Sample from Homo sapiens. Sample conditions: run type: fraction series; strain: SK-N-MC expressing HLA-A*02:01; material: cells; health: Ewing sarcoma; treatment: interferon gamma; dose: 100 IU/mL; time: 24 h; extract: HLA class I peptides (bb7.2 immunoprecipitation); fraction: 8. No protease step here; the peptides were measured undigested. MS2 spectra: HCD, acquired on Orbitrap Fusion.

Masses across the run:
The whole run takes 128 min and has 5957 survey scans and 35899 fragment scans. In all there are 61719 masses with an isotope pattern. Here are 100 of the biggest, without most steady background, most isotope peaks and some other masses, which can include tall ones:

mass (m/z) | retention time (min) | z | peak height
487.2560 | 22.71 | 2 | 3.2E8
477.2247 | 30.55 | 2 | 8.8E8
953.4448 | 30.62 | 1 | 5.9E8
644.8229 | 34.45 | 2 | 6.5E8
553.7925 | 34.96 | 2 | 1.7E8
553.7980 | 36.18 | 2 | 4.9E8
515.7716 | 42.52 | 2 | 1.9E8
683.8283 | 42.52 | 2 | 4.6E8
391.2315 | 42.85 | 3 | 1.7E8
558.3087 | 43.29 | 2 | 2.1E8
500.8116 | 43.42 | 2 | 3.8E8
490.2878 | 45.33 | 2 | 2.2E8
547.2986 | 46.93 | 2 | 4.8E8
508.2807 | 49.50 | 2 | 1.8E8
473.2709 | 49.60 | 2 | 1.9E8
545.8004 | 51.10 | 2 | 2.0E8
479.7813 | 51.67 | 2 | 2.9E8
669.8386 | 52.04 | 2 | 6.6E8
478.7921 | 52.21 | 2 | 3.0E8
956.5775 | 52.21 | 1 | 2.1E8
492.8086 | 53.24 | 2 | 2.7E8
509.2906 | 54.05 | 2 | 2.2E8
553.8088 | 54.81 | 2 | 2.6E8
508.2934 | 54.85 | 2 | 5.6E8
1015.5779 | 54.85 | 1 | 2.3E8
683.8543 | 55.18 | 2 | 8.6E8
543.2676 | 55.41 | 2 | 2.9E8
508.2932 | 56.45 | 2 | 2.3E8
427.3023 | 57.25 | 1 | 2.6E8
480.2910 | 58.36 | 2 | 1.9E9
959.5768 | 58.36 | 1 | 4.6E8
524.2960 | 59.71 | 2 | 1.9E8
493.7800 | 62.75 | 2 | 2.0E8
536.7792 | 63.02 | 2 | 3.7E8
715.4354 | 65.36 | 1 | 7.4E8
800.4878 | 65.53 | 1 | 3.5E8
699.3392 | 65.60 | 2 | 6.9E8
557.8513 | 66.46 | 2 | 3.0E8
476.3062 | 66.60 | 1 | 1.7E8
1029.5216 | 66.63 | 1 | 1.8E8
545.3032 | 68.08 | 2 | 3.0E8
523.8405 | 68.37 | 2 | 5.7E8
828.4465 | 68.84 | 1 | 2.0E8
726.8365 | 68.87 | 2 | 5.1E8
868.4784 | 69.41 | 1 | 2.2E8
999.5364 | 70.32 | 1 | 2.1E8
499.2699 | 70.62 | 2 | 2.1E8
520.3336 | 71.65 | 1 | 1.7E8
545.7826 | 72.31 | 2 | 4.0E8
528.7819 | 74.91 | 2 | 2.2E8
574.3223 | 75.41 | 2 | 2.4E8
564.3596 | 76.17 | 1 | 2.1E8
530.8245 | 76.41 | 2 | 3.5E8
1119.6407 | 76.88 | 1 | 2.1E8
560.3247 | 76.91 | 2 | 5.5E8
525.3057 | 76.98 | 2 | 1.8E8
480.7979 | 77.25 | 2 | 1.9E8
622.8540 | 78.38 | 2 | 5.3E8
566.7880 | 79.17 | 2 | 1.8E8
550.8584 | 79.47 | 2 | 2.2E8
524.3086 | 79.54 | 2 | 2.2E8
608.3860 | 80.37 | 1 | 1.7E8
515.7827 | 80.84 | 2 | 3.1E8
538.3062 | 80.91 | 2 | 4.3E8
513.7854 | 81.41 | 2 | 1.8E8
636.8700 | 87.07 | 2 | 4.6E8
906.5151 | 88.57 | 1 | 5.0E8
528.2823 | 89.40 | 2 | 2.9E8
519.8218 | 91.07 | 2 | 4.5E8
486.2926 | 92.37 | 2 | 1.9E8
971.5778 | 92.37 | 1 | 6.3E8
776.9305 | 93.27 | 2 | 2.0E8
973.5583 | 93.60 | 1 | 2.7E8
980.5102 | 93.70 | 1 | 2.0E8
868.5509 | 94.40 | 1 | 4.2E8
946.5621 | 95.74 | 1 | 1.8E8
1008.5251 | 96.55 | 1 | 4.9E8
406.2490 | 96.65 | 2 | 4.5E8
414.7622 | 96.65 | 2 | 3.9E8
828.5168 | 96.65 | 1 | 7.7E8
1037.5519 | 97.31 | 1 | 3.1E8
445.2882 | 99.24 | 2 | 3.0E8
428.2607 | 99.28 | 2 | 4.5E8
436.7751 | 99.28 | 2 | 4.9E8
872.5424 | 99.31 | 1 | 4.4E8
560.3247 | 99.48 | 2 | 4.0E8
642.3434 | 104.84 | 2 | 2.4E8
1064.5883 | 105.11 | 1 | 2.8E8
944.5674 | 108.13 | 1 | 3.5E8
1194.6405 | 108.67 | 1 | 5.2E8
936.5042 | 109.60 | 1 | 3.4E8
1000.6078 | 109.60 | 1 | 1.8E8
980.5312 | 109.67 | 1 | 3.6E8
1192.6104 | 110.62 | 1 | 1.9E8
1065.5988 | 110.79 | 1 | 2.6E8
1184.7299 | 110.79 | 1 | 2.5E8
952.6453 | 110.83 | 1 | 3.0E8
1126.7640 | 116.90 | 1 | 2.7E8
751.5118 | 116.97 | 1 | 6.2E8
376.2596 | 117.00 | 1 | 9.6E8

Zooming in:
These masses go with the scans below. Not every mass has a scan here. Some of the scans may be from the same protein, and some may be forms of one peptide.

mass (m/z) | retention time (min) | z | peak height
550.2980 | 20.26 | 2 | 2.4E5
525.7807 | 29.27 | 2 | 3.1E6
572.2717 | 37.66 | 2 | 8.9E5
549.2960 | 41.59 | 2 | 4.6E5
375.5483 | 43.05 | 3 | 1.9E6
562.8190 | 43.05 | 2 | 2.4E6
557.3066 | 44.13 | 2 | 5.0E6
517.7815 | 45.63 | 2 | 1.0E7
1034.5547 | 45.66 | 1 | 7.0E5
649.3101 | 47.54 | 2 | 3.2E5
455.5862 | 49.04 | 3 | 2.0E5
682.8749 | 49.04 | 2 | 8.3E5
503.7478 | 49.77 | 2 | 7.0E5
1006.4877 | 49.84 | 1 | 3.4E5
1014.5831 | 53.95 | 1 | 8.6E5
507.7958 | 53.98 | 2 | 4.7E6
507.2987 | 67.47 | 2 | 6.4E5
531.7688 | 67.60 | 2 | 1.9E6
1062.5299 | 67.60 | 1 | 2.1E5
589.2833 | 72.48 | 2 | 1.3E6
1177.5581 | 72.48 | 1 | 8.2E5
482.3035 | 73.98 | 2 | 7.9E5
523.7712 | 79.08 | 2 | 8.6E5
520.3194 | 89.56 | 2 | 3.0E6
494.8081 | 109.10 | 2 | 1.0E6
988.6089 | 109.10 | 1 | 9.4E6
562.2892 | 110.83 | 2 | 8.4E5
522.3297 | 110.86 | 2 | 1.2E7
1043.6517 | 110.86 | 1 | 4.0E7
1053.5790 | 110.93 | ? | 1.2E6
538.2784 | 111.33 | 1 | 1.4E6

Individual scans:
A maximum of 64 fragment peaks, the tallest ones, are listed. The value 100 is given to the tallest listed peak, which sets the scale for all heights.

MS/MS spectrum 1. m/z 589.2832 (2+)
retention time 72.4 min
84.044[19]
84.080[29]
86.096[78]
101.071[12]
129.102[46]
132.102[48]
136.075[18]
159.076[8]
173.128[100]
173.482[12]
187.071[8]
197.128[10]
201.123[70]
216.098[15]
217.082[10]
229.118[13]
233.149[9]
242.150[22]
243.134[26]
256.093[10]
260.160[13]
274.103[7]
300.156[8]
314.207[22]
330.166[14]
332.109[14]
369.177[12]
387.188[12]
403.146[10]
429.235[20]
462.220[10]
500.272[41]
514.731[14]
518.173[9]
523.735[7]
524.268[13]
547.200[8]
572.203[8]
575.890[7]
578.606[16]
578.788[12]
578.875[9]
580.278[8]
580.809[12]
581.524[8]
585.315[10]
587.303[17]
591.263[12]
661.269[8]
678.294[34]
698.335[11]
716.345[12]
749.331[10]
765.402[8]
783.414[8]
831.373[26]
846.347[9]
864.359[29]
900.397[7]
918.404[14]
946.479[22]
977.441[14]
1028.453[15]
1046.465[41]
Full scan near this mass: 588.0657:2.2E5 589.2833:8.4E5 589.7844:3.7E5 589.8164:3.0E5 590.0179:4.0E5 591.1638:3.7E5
Peak annotations:
y1 +L 132.102
y2 +Q 260.160
y4 +DS 462.220
y5 +E 591.263
y6 +S 678.294
y7 +A 749.331
y8 +D 864.359
y9 +I 977.441
b2 +SL 201.123
b3 +I 314.207
b4 +D 429.235
b5 +A 500.272
b6 +S 587.303
b7 +E 716.345
b8 +D 831.373
b9 +S 918.404
b10 +Q 1046.465
y2-H2O 242.150
y2-NH3 243.134
y3-NH3 330.166
y6-NH3 661.269
y8-H2O 846.347
b7-H2O 698.335
b9-H2O 900.397
b10-H2O 1028.453
a2 173.128
precursor-H2O++ 580.278
internal AS 159.076
internal DA 187.071
internal SQ 216.098
internal SE 217.082
internal ID 229.118
internal DAS-H2O 256.093
internal DAS 274.103
internal IDA 300.156
internal SED 332.109
internal IDAS 387.188
internal DASE 403.146
immonium E-H2O 84.044
immonium L/I 86.096
immonium Q 101.071
Putative peptide: SLIDASEDSQL 99%
From: UBX domain-containing protein 7 (UBXN7, O94888)

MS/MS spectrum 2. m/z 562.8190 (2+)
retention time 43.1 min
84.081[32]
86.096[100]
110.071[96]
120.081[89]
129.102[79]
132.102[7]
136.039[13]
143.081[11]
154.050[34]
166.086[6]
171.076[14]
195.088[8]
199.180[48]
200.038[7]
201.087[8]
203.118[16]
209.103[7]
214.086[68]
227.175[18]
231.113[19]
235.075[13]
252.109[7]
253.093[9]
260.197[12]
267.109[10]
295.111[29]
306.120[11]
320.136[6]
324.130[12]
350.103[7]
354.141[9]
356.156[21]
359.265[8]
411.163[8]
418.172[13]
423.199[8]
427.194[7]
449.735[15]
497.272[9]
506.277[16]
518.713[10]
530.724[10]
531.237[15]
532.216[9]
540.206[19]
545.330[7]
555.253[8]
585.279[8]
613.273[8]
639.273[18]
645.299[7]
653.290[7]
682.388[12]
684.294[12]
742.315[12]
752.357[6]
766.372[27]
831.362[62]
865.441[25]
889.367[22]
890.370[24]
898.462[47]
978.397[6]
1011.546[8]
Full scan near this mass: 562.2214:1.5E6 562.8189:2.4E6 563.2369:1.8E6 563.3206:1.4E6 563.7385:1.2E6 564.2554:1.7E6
Peak annotations:
y1 +L 132.102
y2 +K 260.197
y3 +V 359.265
y5 +GE 545.330
y6 +H 682.388
y8 +SE 898.462
y8++ 449.735
y9 +L 1011.546
y9++ 506.277
b2 +LL 227.175
b7 766.372
b8 +V 865.441
b9++ +K 497.272
a2 199.180
internal EHG-H2O 306.120
internal EHG 324.130
internal SEH 354.141
internal SEHG 411.163
internal HGEV 423.199
immonium K-NH3 84.081
immonium L/I 86.096
immonium H 110.071
Putative peptide: LLSEHGEVKL 99%
From: Serine/threonine-protein kinase 24 (STK24, Q9Y6E0)
Probable co-eluting peptide: SM[+15.9949]DELNHDF, 2+, precursor 562.22. Ions: y1 166.086, b2 235.075, b3 350.103, y3 418.172, y4 532.216, y5 645.299, y7 889.367

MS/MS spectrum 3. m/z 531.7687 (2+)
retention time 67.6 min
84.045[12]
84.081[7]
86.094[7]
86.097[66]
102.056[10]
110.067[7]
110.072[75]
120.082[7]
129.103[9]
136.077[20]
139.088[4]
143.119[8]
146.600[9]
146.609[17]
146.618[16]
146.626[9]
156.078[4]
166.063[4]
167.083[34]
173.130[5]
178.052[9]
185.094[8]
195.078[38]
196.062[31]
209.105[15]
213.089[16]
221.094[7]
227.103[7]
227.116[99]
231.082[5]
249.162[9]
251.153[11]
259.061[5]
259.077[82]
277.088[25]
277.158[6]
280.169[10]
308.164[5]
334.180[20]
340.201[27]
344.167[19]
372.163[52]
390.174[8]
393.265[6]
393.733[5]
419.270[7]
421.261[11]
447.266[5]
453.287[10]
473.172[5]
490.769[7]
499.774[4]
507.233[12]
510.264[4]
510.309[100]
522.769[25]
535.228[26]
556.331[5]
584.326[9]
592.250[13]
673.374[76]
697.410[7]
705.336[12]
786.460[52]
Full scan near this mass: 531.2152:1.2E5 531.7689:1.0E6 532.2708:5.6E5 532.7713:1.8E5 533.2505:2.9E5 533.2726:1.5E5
Peak annotations:
y2 +HA 227.116
y3 +I 340.201
y4 +L 453.287
y5 +G 510.309
y6 +Y 673.374
y7 +L 786.460
y7++ 393.733
b2 +EM[+15.9949] 277.088
b3 +L 390.174
y2-H2O 209.105
b2-CH4SO 213.089
b2-H2O 259.077
b3-H2O 372.163
b4-H2O 535.228
b5-H2O 592.250
b6-H2O 705.336
a1 102.056
precursor-CH4SO++ 499.774
precursor-H2O++ 522.769
internal YG 221.094
internal LY-CO 249.162
internal IH 251.153
internal LY 277.158
internal LYG 334.180
internal GLIH 421.261
internal LYGL 447.266
immonium E-H2O 84.045
immonium L/I 86.097
immonium H 110.072
immonium Y 136.077
Putative peptide: EM[+15.9949]LYGLIHA 99%
From: Casein kinase II subunit beta (CSNK2B, P67870)

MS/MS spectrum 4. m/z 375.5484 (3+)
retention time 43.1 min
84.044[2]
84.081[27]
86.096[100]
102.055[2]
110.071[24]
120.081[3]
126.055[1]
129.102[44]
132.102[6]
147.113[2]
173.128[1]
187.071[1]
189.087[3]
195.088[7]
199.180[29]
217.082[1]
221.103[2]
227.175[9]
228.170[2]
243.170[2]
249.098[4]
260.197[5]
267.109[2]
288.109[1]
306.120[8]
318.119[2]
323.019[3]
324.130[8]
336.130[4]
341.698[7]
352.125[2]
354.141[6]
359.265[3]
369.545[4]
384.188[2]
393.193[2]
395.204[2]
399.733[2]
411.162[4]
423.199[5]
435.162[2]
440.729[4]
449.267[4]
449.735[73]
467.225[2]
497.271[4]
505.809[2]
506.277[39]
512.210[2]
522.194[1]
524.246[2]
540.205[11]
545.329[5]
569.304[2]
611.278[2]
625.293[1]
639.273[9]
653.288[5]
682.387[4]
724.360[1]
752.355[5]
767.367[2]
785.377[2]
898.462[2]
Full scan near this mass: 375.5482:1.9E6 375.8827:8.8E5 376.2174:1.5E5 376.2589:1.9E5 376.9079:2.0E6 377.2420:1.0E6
The same neutral mass as scan 2, in a different charge state and at about the same time. Recurring here: that scan's y1, y2, y3, y5, y6, y8, y8++ and y9++.
Peak annotations:
y1 +L 132.102
y2 +K 260.197
y3 +V 359.265
y5 +GE 545.329
y6 +H 682.387
y6++ 341.698
y8 +SE 898.462
y8++ 449.735
y9++ +L 506.277
b2 +LL 227.175
b9++ 497.271
y2-NH3 243.170
y8-H2O++ 440.729
a2 199.180
precursor-H2O+++ 369.545
internal GE 187.071
internal SE-CO 189.087
internal HG 195.088
internal SE 217.082
internal VK 228.170
internal EH-H2O 249.098
internal EH 267.109
internal EHG-H2O 306.120
internal EHG 324.130
internal SEH-H2O 336.130
internal SEH 354.141
internal SEHG 411.162
internal HGEV 423.199
internal LSEH 467.225
immonium E-H2O 84.044
immonium K-NH3 84.081
immonium L/I 86.096
immonium E 102.055
immonium H 110.071
Putative peptide: LLSEHGEVKL 99%
From: Serine/threonine-protein kinase 24 (STK24, Q9Y6E0)

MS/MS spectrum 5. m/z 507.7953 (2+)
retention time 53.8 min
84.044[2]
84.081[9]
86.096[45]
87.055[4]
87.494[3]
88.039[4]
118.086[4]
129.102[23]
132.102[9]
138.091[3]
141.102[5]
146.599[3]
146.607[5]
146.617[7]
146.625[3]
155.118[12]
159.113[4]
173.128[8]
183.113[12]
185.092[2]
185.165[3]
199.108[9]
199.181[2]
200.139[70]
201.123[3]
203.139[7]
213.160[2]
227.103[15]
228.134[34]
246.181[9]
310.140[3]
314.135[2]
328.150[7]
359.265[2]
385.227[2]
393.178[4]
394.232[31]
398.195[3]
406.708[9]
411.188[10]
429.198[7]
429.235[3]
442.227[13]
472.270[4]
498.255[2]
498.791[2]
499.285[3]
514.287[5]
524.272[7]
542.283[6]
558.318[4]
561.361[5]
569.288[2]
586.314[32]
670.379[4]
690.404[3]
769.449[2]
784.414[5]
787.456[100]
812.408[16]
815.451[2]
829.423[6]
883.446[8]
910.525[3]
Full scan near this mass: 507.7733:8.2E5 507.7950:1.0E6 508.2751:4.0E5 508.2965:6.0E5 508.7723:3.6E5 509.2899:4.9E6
Peak annotations:
y1 +V 118.086
y2 +K 246.181
y3 +I 359.265
y5 +TT 561.361
y6 +E 690.404
y7 +P 787.456
y7++ 394.232
b2 +NL 228.134
y7-H2O 769.449
y7-H2O++ 385.227
a1 87.055
a2 200.139
precursor-H2O++ 498.791
precursor-NH3++ 499.285
internal PE-CO 199.108
internal PE 227.103
internal PET-H2O 310.140
internal PET 328.150
internal PETT 429.198
internal PETTI 542.283
internal PETTIK 670.379
immonium E-H2O 84.044
immonium K-NH3 84.081
immonium L/I 86.096
Putative peptide: NLPETTIKV 99%
From: Homeobox even-skipped homolog protein 1 (EVX1, P49640) (or a close relative)
Probable co-eluting peptide: RLMANPEAL, 2+, precursor 507.77. Ions: y1 132.102, y2 203.139, y4 429.235, b4 472.270, b5 586.314, b7 812.408, b8 883.446

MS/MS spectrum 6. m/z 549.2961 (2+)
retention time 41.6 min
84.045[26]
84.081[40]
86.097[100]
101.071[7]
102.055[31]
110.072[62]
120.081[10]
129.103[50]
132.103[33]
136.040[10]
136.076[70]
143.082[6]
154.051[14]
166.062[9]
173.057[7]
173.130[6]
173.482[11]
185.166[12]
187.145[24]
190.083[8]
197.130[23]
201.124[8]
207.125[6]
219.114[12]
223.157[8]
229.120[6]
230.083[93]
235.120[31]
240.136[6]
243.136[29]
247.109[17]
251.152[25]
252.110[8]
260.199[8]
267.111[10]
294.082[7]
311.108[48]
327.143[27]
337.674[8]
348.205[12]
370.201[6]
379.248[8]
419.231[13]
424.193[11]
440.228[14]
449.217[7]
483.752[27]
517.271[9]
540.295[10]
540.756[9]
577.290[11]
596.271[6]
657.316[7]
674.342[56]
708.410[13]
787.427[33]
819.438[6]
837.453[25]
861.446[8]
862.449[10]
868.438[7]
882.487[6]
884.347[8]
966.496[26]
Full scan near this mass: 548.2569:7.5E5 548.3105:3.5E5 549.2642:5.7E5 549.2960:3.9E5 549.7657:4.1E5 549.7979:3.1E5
Peak annotations:
y1 +I 132.103
b3 +KLH 379.248
b6 +ESL 708.410
b7 +E 837.453
b7++ 419.231
b8 +E 966.496
b8++ 483.752
y2-H2O 243.136
b7-H2O 819.438
precursor-H2O++ 540.295
immonium E-H2O 84.045
immonium K-NH3 84.081
immonium L/I 86.097
immonium E 102.055
immonium H 110.072
Putative peptide: KLHESLEEI 85%; alternatively HIKSLEEEL 15%
Different peptides fit this precursor.
From: Centromere-associated protein E (CENPE, Q02224)
Probable co-eluting peptide: YM[+15.9949]LPHLHNG, 2+, precursor 549.26. Ions: y2 190.083, b2 311.108, y3 327.143, b3 424.193, y4 440.228, y5 577.290, y6 674.342, y7 787.427

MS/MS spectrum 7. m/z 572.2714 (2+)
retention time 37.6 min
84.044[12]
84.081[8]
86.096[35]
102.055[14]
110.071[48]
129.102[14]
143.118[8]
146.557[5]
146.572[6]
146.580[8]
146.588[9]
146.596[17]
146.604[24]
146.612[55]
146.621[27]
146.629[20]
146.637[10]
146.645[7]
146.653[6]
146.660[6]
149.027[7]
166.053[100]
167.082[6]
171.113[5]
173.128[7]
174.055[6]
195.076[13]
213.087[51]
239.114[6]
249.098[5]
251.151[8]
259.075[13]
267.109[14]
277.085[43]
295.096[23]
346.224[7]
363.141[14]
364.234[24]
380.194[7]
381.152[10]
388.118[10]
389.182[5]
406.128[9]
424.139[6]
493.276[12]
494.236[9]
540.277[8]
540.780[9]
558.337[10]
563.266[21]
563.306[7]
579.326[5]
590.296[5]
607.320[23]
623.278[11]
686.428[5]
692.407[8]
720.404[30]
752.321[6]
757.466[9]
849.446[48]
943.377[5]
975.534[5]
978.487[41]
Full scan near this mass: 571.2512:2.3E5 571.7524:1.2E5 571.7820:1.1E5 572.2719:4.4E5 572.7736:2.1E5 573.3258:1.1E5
Peak annotations:
y1 +M[+15.9949] 166.053
y2 +E 295.096
y3 +E 424.139
b3 +ILH 364.234
b4 +E 493.276
b5 +N 607.320
b6 +L 720.404
b7 +E 849.446
b8 +E 978.487
y2-H2O 277.085
y3-H2O 406.128
b3-H2O 346.224
b5-NH3 590.296
a5 579.326
a6 692.407
precursor-H2O++ 563.266
internal HE-CO 239.114
internal HE-H2O 249.098
internal LH 251.151
internal HE 267.109
internal HEN-H2O 363.141
internal LHE 380.194
internal HEN 381.152
internal LHEN 494.236
immonium E-H2O 84.044
immonium L/I 86.096
immonium E 102.055
immonium H 110.071
Putative peptide: ILHENLEEM[+15.9949] 99%
From: Centromere-associated protein E (CENPE, Q02224)

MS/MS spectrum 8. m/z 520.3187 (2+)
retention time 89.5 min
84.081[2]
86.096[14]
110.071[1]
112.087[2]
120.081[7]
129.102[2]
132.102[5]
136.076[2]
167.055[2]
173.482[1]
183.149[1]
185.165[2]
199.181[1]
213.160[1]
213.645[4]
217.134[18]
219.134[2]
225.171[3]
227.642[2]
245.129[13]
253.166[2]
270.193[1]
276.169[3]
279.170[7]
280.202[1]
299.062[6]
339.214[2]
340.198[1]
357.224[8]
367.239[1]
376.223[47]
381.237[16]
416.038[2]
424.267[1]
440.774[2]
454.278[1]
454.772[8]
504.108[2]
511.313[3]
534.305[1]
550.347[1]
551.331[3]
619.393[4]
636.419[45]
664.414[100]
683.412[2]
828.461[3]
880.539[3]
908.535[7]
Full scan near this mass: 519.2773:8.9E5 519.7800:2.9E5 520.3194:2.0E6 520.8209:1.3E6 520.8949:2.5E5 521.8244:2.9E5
Peak annotations:
y1 +L 132.102
y2 +F 279.170
y3 +P 376.223
y6 +PPL 683.412
b2 +RI 270.193
b3 +S 357.224
b4 +P 454.278
b4++ 227.642
b5 +P 551.331
b5++ 276.169
b6 +L 664.414
b7++ +P 381.237
b8 +F 908.535
b8++ 454.772
b2-NH3 253.166
b3-H2O 339.214
b3-NH3 340.198
b5-NH3 534.305
a6 636.419
a8 880.539
precursor-H2O++ 511.313
internal PF-CO 217.134
internal PF 245.129
immonium L/I 86.096
immonium R-NH3 112.087
immonium F 120.081
Putative peptide: RISPPLPFL 99%
From: Cytoplasmic polyadenylation element-binding protein 1 (CPEB1, Q9BZB8)

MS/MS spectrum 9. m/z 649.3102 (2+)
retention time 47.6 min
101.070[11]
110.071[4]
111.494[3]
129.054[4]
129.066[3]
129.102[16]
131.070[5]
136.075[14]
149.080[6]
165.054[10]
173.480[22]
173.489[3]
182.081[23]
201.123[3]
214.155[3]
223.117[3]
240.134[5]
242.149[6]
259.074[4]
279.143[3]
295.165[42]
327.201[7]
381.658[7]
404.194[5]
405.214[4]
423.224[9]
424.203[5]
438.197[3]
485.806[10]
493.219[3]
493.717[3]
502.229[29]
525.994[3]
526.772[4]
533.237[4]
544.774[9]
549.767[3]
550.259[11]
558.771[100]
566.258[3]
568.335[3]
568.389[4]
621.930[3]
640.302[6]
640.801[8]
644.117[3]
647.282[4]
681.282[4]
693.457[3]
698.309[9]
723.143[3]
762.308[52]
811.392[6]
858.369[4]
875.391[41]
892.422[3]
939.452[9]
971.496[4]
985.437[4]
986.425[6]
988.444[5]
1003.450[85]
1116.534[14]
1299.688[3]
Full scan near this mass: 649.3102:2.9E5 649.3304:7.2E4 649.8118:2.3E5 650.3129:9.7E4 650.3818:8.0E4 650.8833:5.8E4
Peak annotations:
y1 +Y 182.081
y2 +L 295.165
y3 +Q 423.224
b3 +KQM[+15.9949] 404.194
b4 +E 533.237
b5 +N 647.282
b6 +D 762.308
b6++ 381.658
b7 +I 875.391
b7++ 438.197
b8 +Q 1003.450
b8++ 502.229
b9 +L 1116.534
b9++ 558.771
y3-H2O 405.214
b2-NH3 240.134
b6-CH4SO 698.309
b7-CH4SO 811.392
b7-NH3 858.369
b8-CH4SO 939.452
b8-H2O 985.437
b8-NH3 986.425
b8-H2O++ 493.219
b8-NH3++ 493.717
b9-H2O++ 549.767
b9-NH3++ 550.259
precursor-H2O++ 640.302
precursor-NH3++ 640.801
internal IQ-CO 214.155
internal IQ 242.149
immonium Q 101.070
immonium Y 136.075
Putative peptide: KQM[+15.9949]ENDIQLY 99%
From: Centromere-associated protein E (CENPE, Q02224)

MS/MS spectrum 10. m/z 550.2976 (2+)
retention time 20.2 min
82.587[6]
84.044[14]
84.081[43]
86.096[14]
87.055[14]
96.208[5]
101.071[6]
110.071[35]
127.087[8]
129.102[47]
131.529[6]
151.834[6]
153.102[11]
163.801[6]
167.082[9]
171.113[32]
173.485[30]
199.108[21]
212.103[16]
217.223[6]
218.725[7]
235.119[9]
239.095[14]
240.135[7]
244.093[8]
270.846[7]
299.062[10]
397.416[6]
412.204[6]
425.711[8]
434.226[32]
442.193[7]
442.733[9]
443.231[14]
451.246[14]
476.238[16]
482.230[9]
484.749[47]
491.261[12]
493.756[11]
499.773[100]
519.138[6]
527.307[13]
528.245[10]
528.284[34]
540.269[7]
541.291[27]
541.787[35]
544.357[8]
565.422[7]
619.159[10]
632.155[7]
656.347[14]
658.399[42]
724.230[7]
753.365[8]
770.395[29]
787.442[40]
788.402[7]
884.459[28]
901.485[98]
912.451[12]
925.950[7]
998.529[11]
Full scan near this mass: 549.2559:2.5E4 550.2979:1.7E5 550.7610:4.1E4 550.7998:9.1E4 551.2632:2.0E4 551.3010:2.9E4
Peak annotations:
y4 544.357
y5 +N 658.399
y6 +E 787.442
y7 +N 901.485
y7++ 451.246
y8 +P 998.529
y8++ 499.773
b2 +TP 199.108
b4 +NE 442.193
b8++ 484.749
y7-NH3 884.459
y7-NH3++ 442.733
y8-NH3++ 491.261
b8-NH3++ 476.238
a2 171.113
precursor-H2O++ 541.291
precursor-NH3++ 541.787
internal PN 212.103
internal NE 244.093
internal NRQK 527.307
immonium E-H2O 84.044
immonium K-NH3 84.081
immonium L/I 86.096
immonium N 87.055
immonium Q 101.071
Putative peptide: TPNENRQKL 98%
From: Polycomb protein SUZ12 (SUZ12, Q15022)

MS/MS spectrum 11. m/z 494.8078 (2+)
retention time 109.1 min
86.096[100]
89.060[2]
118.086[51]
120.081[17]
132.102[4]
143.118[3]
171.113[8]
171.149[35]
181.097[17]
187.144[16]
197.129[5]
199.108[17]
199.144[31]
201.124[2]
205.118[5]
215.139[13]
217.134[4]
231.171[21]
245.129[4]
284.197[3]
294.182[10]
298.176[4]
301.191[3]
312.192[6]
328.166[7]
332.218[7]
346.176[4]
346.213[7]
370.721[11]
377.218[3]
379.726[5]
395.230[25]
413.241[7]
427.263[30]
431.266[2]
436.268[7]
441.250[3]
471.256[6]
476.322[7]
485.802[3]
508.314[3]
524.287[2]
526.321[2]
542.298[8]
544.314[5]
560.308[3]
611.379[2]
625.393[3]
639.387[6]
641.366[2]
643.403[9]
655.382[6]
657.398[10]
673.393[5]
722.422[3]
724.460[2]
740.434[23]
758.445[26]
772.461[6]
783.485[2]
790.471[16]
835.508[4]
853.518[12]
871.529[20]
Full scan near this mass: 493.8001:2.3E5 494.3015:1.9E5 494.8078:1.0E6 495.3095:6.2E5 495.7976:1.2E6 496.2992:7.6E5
Peak annotations:
y1 +V 118.086
y2 +L 231.171
y3 +T 332.218
y6 +PTI 643.403
y7 +F 790.471
b2 +VV 199.144
b3 +F 346.213
b5 +PT 544.314
b6 +I 657.398
b7 +T 758.445
b8 +L 871.529
y6-H2O 625.393
y7-H2O 772.461
b6-H2O 639.387
b7-H2O 740.434
b8-H2O 853.518
a2 171.149
precursor-H2O++ 485.802
internal PT-CO 171.113
internal PT-H2O 181.097
internal TI-CO 187.144
internal TI-H2O 197.129
internal PT 199.108
internal TI 215.139
internal FP-CO 217.134
internal FP 245.129
internal PTI-H2O 294.182
internal PTI 312.192
internal FPT-H2O 328.166
internal FPT 346.176
internal PTIT 413.241
internal PTITL 526.321
immonium L/I 86.096
immonium F 120.081
Putative peptide: VVFPTITLV 99%
From: Transmembrane protein 104 (TMEM104, Q8NE00)

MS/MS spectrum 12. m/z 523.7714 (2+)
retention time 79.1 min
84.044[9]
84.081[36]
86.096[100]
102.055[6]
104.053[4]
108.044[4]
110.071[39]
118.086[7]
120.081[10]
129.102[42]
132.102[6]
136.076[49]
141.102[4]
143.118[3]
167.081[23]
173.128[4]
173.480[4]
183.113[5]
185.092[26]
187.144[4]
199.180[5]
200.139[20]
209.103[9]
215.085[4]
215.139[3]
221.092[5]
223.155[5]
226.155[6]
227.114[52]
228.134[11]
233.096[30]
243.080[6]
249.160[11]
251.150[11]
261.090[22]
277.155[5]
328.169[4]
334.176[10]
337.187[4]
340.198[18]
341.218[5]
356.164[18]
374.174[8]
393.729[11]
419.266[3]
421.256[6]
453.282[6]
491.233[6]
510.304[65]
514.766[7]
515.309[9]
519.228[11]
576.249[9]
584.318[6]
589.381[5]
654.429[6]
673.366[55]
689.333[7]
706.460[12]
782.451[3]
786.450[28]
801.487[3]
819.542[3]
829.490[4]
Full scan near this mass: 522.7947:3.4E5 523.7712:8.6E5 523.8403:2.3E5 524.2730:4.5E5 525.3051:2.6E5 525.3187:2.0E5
Relative to scan 3, this peptide measures about 15.99 Da lighter. The peaks in common include that scan's y2, y3, y4, y5, y6, y7 and y7++. Moved by the same mass: scan 3's b2 to 261.090, b3 to 374.174.
Peak annotations:
y2 +HA 227.114
y3 +I 340.198
y4 +L 453.282
y5 +G 510.304
y6 +Y 673.366
y6++ 337.187
y7 +L 786.450
y7++ 393.729
b2 +EM 261.090
b3 +L 374.174
y2-H2O 209.103
b2-H2O 243.080
b3-H2O 356.164
b4-H2O 519.228
b5-H2O 576.249
b6-H2O 689.333
a1 102.055
a2 233.096
precursor-H2O++ 514.766
internal YG 221.092
internal IH-CO 223.155
internal LY-CO 249.160
internal IH 251.150
internal LY 277.155
internal LYG 334.176
internal GLIH 421.256
immonium E-H2O 84.044
immonium L/I 86.096
immonium M 104.053
immonium H 110.071
immonium Y 136.076
Putative peptide: EMLYGLIHA 99%
From: Casein kinase II subunit beta (CSNK2B, P67870)

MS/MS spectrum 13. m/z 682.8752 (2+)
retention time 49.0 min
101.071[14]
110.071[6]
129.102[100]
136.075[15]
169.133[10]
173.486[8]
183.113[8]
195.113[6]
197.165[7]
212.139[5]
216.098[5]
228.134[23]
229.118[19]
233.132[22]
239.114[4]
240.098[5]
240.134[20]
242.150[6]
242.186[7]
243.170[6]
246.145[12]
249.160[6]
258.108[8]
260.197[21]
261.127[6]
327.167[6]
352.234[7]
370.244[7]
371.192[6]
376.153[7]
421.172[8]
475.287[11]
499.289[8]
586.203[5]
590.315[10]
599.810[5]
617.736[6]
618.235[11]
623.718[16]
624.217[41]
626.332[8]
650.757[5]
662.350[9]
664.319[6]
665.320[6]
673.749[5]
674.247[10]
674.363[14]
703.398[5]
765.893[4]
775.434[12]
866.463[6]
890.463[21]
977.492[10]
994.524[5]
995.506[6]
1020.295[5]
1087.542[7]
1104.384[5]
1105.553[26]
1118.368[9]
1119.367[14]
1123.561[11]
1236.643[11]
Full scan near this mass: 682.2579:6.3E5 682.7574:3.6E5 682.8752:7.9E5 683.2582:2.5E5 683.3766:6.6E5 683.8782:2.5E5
Peak annotations:
y2 +KL 260.197
y4 +SQ 475.287
y5 +D 590.315
y6 +I 703.398
y7 +Y 866.463
y8 +E 995.506
y9 +Q 1123.561
y10 +L 1236.643
b2 +KL 242.186
b3 +Q 370.244
b4 +E 499.289
b5 +Y 662.350
b6 +I 775.434
b7 +D 890.463
b8 +S 977.492
b9 +Q 1105.553
y2-NH3 243.170
b3-H2O 352.234
b9-H2O 1087.542
precursor-NH3++ 674.363
internal LQE 371.192
internal QEY 421.172
immonium Q 101.071
immonium Y 136.075
Putative peptide: KLQEYIDSQKL 99%
From: Centromere-associated protein E (CENPE, Q02224)

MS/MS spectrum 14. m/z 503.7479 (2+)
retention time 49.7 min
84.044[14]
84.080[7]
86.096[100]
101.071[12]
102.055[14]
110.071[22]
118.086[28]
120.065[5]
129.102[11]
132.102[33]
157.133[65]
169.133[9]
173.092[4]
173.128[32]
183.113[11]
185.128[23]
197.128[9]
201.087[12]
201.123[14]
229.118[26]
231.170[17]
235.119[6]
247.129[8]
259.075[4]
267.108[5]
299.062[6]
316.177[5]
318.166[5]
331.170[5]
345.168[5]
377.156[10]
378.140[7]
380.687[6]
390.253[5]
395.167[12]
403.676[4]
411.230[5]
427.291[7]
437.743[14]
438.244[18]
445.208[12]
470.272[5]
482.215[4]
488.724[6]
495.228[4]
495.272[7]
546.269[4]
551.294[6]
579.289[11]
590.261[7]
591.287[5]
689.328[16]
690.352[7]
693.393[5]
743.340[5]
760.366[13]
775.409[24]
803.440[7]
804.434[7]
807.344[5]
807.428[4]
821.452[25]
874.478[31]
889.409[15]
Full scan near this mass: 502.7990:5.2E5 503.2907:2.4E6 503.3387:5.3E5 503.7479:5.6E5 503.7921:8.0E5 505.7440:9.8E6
Peak annotations:
y1 +V 118.086
y2 +E 247.129
y3 +A 318.166
b2 +SI 201.123
b5 +QM[+15.9949]N 590.261
b6 +V 689.328
b7 +A 760.366
b8 +E 889.409
y2-H2O 229.118
b2-H2O 183.113
b7-NH3 743.340
a2 173.128
immonium E-H2O 84.044
immonium L/I 86.096
immonium Q 101.071
immonium E 102.055
Putative peptide: SIQM[+15.9949]NVAEV 99%
From: Small ribosomal subunit protein eS21 (RPS21, P63220)
Probable co-eluting peptide: AIQEHPVVL, 2+, precursor 503.29. Ions: y1 132.102, b2 185.128, y2 231.170, y4 427.291, b5 579.289, y6 693.393, b7 775.409, y7 821.452, b8 874.478

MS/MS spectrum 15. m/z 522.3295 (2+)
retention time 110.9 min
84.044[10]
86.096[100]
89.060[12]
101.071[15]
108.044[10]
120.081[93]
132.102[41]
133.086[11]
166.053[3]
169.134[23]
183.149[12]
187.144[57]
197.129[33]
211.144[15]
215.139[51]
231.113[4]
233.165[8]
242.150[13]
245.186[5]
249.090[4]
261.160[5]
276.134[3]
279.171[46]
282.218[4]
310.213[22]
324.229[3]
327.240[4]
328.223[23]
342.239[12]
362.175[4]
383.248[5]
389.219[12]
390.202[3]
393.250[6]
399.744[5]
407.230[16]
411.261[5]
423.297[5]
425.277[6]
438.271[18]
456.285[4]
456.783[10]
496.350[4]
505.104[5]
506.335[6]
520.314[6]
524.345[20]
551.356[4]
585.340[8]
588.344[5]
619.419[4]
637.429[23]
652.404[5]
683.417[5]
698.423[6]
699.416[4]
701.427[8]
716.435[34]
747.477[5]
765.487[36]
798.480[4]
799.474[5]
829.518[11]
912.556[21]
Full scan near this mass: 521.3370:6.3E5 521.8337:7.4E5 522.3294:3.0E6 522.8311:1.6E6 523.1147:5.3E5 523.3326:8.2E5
Peak annotations:
y1 +L 132.102
y2 +F 279.171
y3 +Q 407.230
y4 +I 520.314
y6 +PV 716.435
y7 +L 829.518
b2 +TL 215.139
b3 +L 328.223
b4 +P 425.277
b5 +V 524.345
b6 +I 637.429
b7 +Q 765.487
b8 +F 912.556
y2-H2O 261.160
y3-H2O 389.219
y3-NH3 390.202
b2-H2O 197.129
b3-H2O 310.213
b5-H2O 506.335
b6-H2O 619.419
b7-H2O 747.477
a2 187.144
a5 496.350
internal LP-CO 183.149
internal LP 211.144
internal IQ 242.150
internal QF 276.134
internal LLP 324.229
internal LLPV 423.297
internal PVIQ 438.271
internal PVIQF 585.340
immonium Q-NH3 84.044
immonium L/I 86.096
immonium Q 101.071
immonium F 120.081
Putative peptide: TLLPVIQFL 99%
From: Periodic tryptophan protein 2 homolog (PWP2, Q15269)

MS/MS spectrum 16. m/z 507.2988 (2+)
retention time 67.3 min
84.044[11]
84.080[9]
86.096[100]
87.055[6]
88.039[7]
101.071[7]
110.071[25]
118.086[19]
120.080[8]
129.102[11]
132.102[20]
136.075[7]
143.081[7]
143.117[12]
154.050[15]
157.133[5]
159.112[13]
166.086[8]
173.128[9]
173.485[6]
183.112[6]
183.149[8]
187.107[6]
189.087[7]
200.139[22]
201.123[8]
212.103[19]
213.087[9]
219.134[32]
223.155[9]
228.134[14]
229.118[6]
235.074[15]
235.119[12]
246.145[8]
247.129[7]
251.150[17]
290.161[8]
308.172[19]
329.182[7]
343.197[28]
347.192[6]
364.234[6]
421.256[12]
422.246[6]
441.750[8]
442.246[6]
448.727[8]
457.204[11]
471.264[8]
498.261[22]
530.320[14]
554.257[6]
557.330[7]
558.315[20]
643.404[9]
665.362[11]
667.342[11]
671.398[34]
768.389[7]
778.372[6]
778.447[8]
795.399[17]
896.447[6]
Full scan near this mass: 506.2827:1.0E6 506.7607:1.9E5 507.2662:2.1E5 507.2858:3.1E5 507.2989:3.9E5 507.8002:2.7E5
Peak annotations:
y1 +I 132.102
y2 +N 246.145
y3 +P 343.197
y7++ 422.246
b3 +GLH 308.172
b4 +L 421.256
b5 +H 558.315
b6 +I 671.398
b8++ +PN 441.750
y2-NH3 229.118
b3-H2O 290.161
a2 143.117
a5 530.320
a6 643.404
internal LHL 364.234
immonium L/I 86.096
immonium N 87.055
immonium H 110.071
Putative peptide: GLHLHIPNI 98%
From: Solute carrier family 15 member 3 (SLC15A3, Q8IY34)
Probable co-eluting peptide: NLDNPIQTV, 2+, precursor 507.27. Ions: y1 118.086, y2 219.134, b2 228.134, y3 347.192, b4 457.204, b5 554.257, y5 557.330, b6 667.342, b7 795.399, b8 896.447

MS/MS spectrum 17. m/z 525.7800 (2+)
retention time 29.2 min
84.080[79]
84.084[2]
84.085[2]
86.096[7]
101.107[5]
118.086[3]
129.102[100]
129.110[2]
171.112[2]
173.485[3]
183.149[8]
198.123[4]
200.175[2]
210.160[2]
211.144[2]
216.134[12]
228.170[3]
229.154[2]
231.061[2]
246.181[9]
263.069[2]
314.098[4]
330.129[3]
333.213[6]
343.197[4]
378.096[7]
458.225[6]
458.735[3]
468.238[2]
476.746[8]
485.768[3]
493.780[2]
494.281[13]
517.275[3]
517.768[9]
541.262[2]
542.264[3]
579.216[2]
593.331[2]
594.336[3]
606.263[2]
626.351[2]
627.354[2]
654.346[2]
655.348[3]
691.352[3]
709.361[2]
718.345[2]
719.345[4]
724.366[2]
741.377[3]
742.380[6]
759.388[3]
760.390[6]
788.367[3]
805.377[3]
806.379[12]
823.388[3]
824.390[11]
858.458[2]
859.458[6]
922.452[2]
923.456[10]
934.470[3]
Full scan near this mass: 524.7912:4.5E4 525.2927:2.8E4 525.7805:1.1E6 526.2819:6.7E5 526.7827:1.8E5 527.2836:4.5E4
Peak annotations:
y1 +V 118.086
y2 +K 246.181
y3 +S 333.213
y5 +M[+15.9949]L 593.331
y7 +DD 823.388
y8 +V 922.452
b2 +KV 228.170
b3 +D 343.197
b4 +D 458.225
b6 +M[+15.9949]L 718.345
b7 +S 805.377
y2-NH3 229.154
y7-CH4SO 759.388
y8-CH4SO 858.458
b2-H2O 210.160
b2-NH3 211.144
b5-CH4SO 541.262
b6-CH4SO 654.346
b7-CH4SO 741.377
a1 101.107
a2 200.175
precursor-CH4SO++ 493.780
immonium K-NH3 84.080
immonium L/I 86.096
Putative peptide: KVDDM[+15.9949]LSKV 99%
From: Polycomb protein SUZ12 (SUZ12, Q15022)

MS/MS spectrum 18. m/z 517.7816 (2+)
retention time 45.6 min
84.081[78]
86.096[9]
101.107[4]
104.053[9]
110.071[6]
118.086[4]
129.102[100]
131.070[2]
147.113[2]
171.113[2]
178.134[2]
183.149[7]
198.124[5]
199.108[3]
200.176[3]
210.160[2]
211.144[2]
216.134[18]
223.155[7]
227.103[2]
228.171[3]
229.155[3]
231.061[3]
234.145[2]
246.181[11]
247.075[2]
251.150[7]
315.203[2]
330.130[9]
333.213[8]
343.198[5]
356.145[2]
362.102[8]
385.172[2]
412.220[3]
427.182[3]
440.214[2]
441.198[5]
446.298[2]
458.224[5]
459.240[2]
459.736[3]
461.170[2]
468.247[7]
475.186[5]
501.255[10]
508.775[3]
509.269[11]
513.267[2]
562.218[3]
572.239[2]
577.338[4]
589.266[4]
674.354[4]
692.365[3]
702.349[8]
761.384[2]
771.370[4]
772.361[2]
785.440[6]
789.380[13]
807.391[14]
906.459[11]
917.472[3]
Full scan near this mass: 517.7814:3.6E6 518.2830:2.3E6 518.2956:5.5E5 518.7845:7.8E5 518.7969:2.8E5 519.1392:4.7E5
Relative to scan 17, the neutral mass is about 16.00 Da lighter. Shared peaks include scan 17's b2, b3, b4, y1, y2 and y3. Moved by the same mass: scan 17's b6 to 702.349, b7 to 789.380, y5 to 577.338, y7 to 807.391, y8 to 906.459.
Peak annotations:
y1 +V 118.086
y2 +K 246.181
y3 +S 333.213
y4 +L 446.298
y5 +M 577.338
y6 +D 692.365
y7 +D 807.391
y8 +V 906.459
b2 +KV 228.171
b3 +D 343.198
b4 +D 458.224
b5 +M 589.266
b6 +L 702.349
b7 +S 789.380
b8 +K 917.472
b8++ 459.240
y2-NH3 229.155
y6-H2O 674.354
b2-H2O 210.160
b2-NH3 211.144
b4-H2O 440.214
b4-NH3 441.198
b5-NH3 572.239
b7-H2O 771.370
b7-NH3 772.361
a1 101.107
a2 200.176
a3 315.203
a7 761.384
precursor-H2O++ 508.775
precursor-NH3++ 509.269
internal VDD 330.130
internal DDM 362.102
internal VDDM 461.170
internal DDML 475.186
immonium K-NH3 84.081
immonium L/I 86.096
immonium M 104.053
Putative peptide: KVDDMLSKV 99%
From: Polycomb protein SUZ12 (SUZ12, Q15022)

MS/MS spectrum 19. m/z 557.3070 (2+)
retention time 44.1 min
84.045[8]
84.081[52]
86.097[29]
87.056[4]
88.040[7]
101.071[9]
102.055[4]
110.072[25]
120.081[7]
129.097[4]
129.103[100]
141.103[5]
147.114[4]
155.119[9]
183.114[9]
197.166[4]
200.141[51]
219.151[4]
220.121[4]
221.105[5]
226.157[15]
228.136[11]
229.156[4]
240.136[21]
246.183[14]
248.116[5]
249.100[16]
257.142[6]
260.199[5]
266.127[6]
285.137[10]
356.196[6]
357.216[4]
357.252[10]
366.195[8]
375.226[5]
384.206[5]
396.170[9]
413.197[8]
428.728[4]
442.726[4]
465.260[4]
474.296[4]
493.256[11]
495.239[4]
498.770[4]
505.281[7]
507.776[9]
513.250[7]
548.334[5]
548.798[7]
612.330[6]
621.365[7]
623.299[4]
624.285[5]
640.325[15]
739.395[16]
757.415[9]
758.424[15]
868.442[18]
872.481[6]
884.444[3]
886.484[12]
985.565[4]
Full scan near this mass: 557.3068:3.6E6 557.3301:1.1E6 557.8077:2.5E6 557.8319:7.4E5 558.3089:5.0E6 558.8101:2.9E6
Peak annotations:
y2 +KV 246.183
y3 +E 375.226
y4 +V 474.296
y5 +F 621.365
y6 +H 758.424
y7 +Q 886.484
b2 +NI 228.136
b3 +Q 356.196
b4 +H 493.256
b5 +F 640.325
b6 +V 739.395
b7 +E 868.442
b8++ +K 498.770
y2-NH3 229.156
y3-H2O 357.216
b5-NH3 623.299
a1 87.056
a2 200.141
a4 465.260
a5 612.330
precursor-NH3++ 548.798
internal HFV 384.206
internal QHF 413.197
internal HFVE 513.250
immonium E-H2O 84.045
immonium K-NH3 84.081
immonium L/I 86.097
immonium Q 101.071
immonium E 102.055
immonium H 110.072
immonium F 120.081
Putative peptide: NIQHFVEKV 99%
From: Protein AF-9 (MLLT3, P42568)
Probable co-eluting peptide: KLLESGEPKL, 2+, precursor 557.33. Ions: y2 260.199, y3 357.252, b7 757.415, y8 872.481, y9 985.565

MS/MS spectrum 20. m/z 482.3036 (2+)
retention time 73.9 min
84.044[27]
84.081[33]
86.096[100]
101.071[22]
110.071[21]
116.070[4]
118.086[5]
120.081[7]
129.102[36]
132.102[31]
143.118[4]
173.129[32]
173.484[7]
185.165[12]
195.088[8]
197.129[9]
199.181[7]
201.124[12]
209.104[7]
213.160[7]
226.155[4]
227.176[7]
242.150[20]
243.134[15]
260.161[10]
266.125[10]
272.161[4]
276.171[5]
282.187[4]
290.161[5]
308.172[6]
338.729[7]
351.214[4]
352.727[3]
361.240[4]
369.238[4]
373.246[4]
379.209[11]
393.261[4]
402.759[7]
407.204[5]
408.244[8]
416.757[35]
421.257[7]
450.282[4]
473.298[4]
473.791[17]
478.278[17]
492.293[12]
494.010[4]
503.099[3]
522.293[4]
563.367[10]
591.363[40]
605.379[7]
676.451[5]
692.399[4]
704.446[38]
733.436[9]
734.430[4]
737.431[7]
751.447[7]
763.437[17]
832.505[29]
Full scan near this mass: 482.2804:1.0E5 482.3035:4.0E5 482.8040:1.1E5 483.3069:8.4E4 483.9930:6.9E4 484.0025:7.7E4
Peak annotations:
y1 +L 132.102
y2 +Q 260.161
y3 +L 373.246
y7 751.447
b2 +VL 213.160
b4 +AH 421.257
b5 +G 478.278
b6 +L 591.363
b7 +L 704.446
b7++ 352.727
b8 +Q 832.505
b8++ 416.757
y2-H2O 242.150
y2-NH3 243.134
b8-NH3++ 408.244
a2 185.165
a4 393.261
a5 450.282
a6 563.367
a7 676.451
precursor-H2O++ 473.298
precursor-NH3++ 473.791
internal HG 195.088
internal LL-CO 199.181
internal AH 209.104
internal LL 227.176
internal AHG 266.125
internal HGL 308.172
internal LAHG 379.209
immonium Q-NH3 84.044
immonium L/I 86.096
immonium Q 101.071
immonium H 110.071
Putative peptide: VLAHGLLQL 95%
From: Angiopoietin-related protein 4 (ANGPTL4, Q9BY76)
Probable co-eluting peptide: SIAGIFKEV, 2+, precursor 482.28. Ions: y1 118.086, b2 201.124, b3 272.161, y4 522.293, y6 692.399, y7 763.437

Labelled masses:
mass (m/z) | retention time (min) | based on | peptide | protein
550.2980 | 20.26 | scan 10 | TPNENRQKL | SUZ12
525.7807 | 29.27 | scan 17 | KVDDM[+15.9949]LSKV | SUZ12
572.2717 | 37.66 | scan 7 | ILHENLEEM[+15.9949] | CENPE
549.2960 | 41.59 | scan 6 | KLHESLEEI | CENPE
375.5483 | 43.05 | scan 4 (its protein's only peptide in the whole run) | LLSEHGEVKL | STK24 (rests on one peptide)
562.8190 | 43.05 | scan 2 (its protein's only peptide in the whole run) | LLSEHGEVKL | STK24 (rests on one peptide)
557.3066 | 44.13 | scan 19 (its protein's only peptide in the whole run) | NIQHFVEKV | MLLT3 (rests on one peptide)
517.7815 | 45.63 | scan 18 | KVDDMLSKV | SUZ12
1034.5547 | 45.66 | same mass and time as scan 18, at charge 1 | KVDDMLSKV | SUZ12
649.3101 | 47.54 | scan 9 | KQM[+15.9949]ENDIQLY | CENPE
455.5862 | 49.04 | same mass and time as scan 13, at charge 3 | KLQEYIDSQKL | CENPE
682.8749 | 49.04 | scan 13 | KLQEYIDSQKL | CENPE
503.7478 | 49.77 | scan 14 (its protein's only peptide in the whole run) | SIQM[+15.9949]NVAEV | RPS21 (rests on one peptide)
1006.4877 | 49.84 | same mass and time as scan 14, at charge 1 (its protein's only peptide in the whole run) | SIQM[+15.9949]NVAEV | RPS21 (rests on one peptide)
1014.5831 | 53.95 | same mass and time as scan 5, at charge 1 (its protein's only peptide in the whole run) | NLPETTIKV | EVX1 (or a close relative) (rests on one peptide)
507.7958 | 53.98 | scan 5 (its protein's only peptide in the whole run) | NLPETTIKV | EVX1 (or a close relative) (rests on one peptide)
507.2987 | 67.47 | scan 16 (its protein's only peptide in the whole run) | GLHLHIPNI | SLC15A3 (rests on one peptide)
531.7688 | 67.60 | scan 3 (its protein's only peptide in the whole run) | EM[+15.9949]LYGLIHA | CSNK2B (rests on one peptide)
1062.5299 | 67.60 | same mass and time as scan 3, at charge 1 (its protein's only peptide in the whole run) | EM[+15.9949]LYGLIHA | CSNK2B (rests on one peptide)
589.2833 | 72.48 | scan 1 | SLIDASEDSQL | UBXN7
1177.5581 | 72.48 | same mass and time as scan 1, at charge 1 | SLIDASEDSQL | UBXN7
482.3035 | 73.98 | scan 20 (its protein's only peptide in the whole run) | VLAHGLLQL | ANGPTL4 (rests on one peptide)
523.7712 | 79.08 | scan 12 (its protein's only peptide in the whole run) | EMLYGLIHA | CSNK2B (rests on one peptide)
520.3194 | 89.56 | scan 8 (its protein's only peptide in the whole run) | RISPPLPFL | CPEB1 (rests on one peptide)
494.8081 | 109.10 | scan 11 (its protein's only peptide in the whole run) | VVFPTITLV | TMEM104 (rests on one peptide)
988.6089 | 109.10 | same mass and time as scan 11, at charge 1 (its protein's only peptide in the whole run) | VVFPTITLV | TMEM104 (rests on one peptide)
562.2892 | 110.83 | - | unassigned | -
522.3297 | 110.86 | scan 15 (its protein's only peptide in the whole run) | TLLPVIQFL | PWP2 (rests on one peptide)
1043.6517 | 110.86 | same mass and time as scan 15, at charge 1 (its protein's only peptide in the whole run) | TLLPVIQFL | PWP2 (rests on one peptide)
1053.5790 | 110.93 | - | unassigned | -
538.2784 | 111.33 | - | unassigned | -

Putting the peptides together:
- Scans 6, 7, 9 and 13: 4 peptides of Centromere-associated protein E (CENPE, Q02224). These scans cover residues 593-603, 663-672, 1673-1681 and 2026-2034 of its 2701 residues.
- Scans 10, 17 and 18: 2 peptides of Polycomb protein SUZ12 (SUZ12, Q15022). These scans cover residues 133-141 and 418-426 of its 739 residues.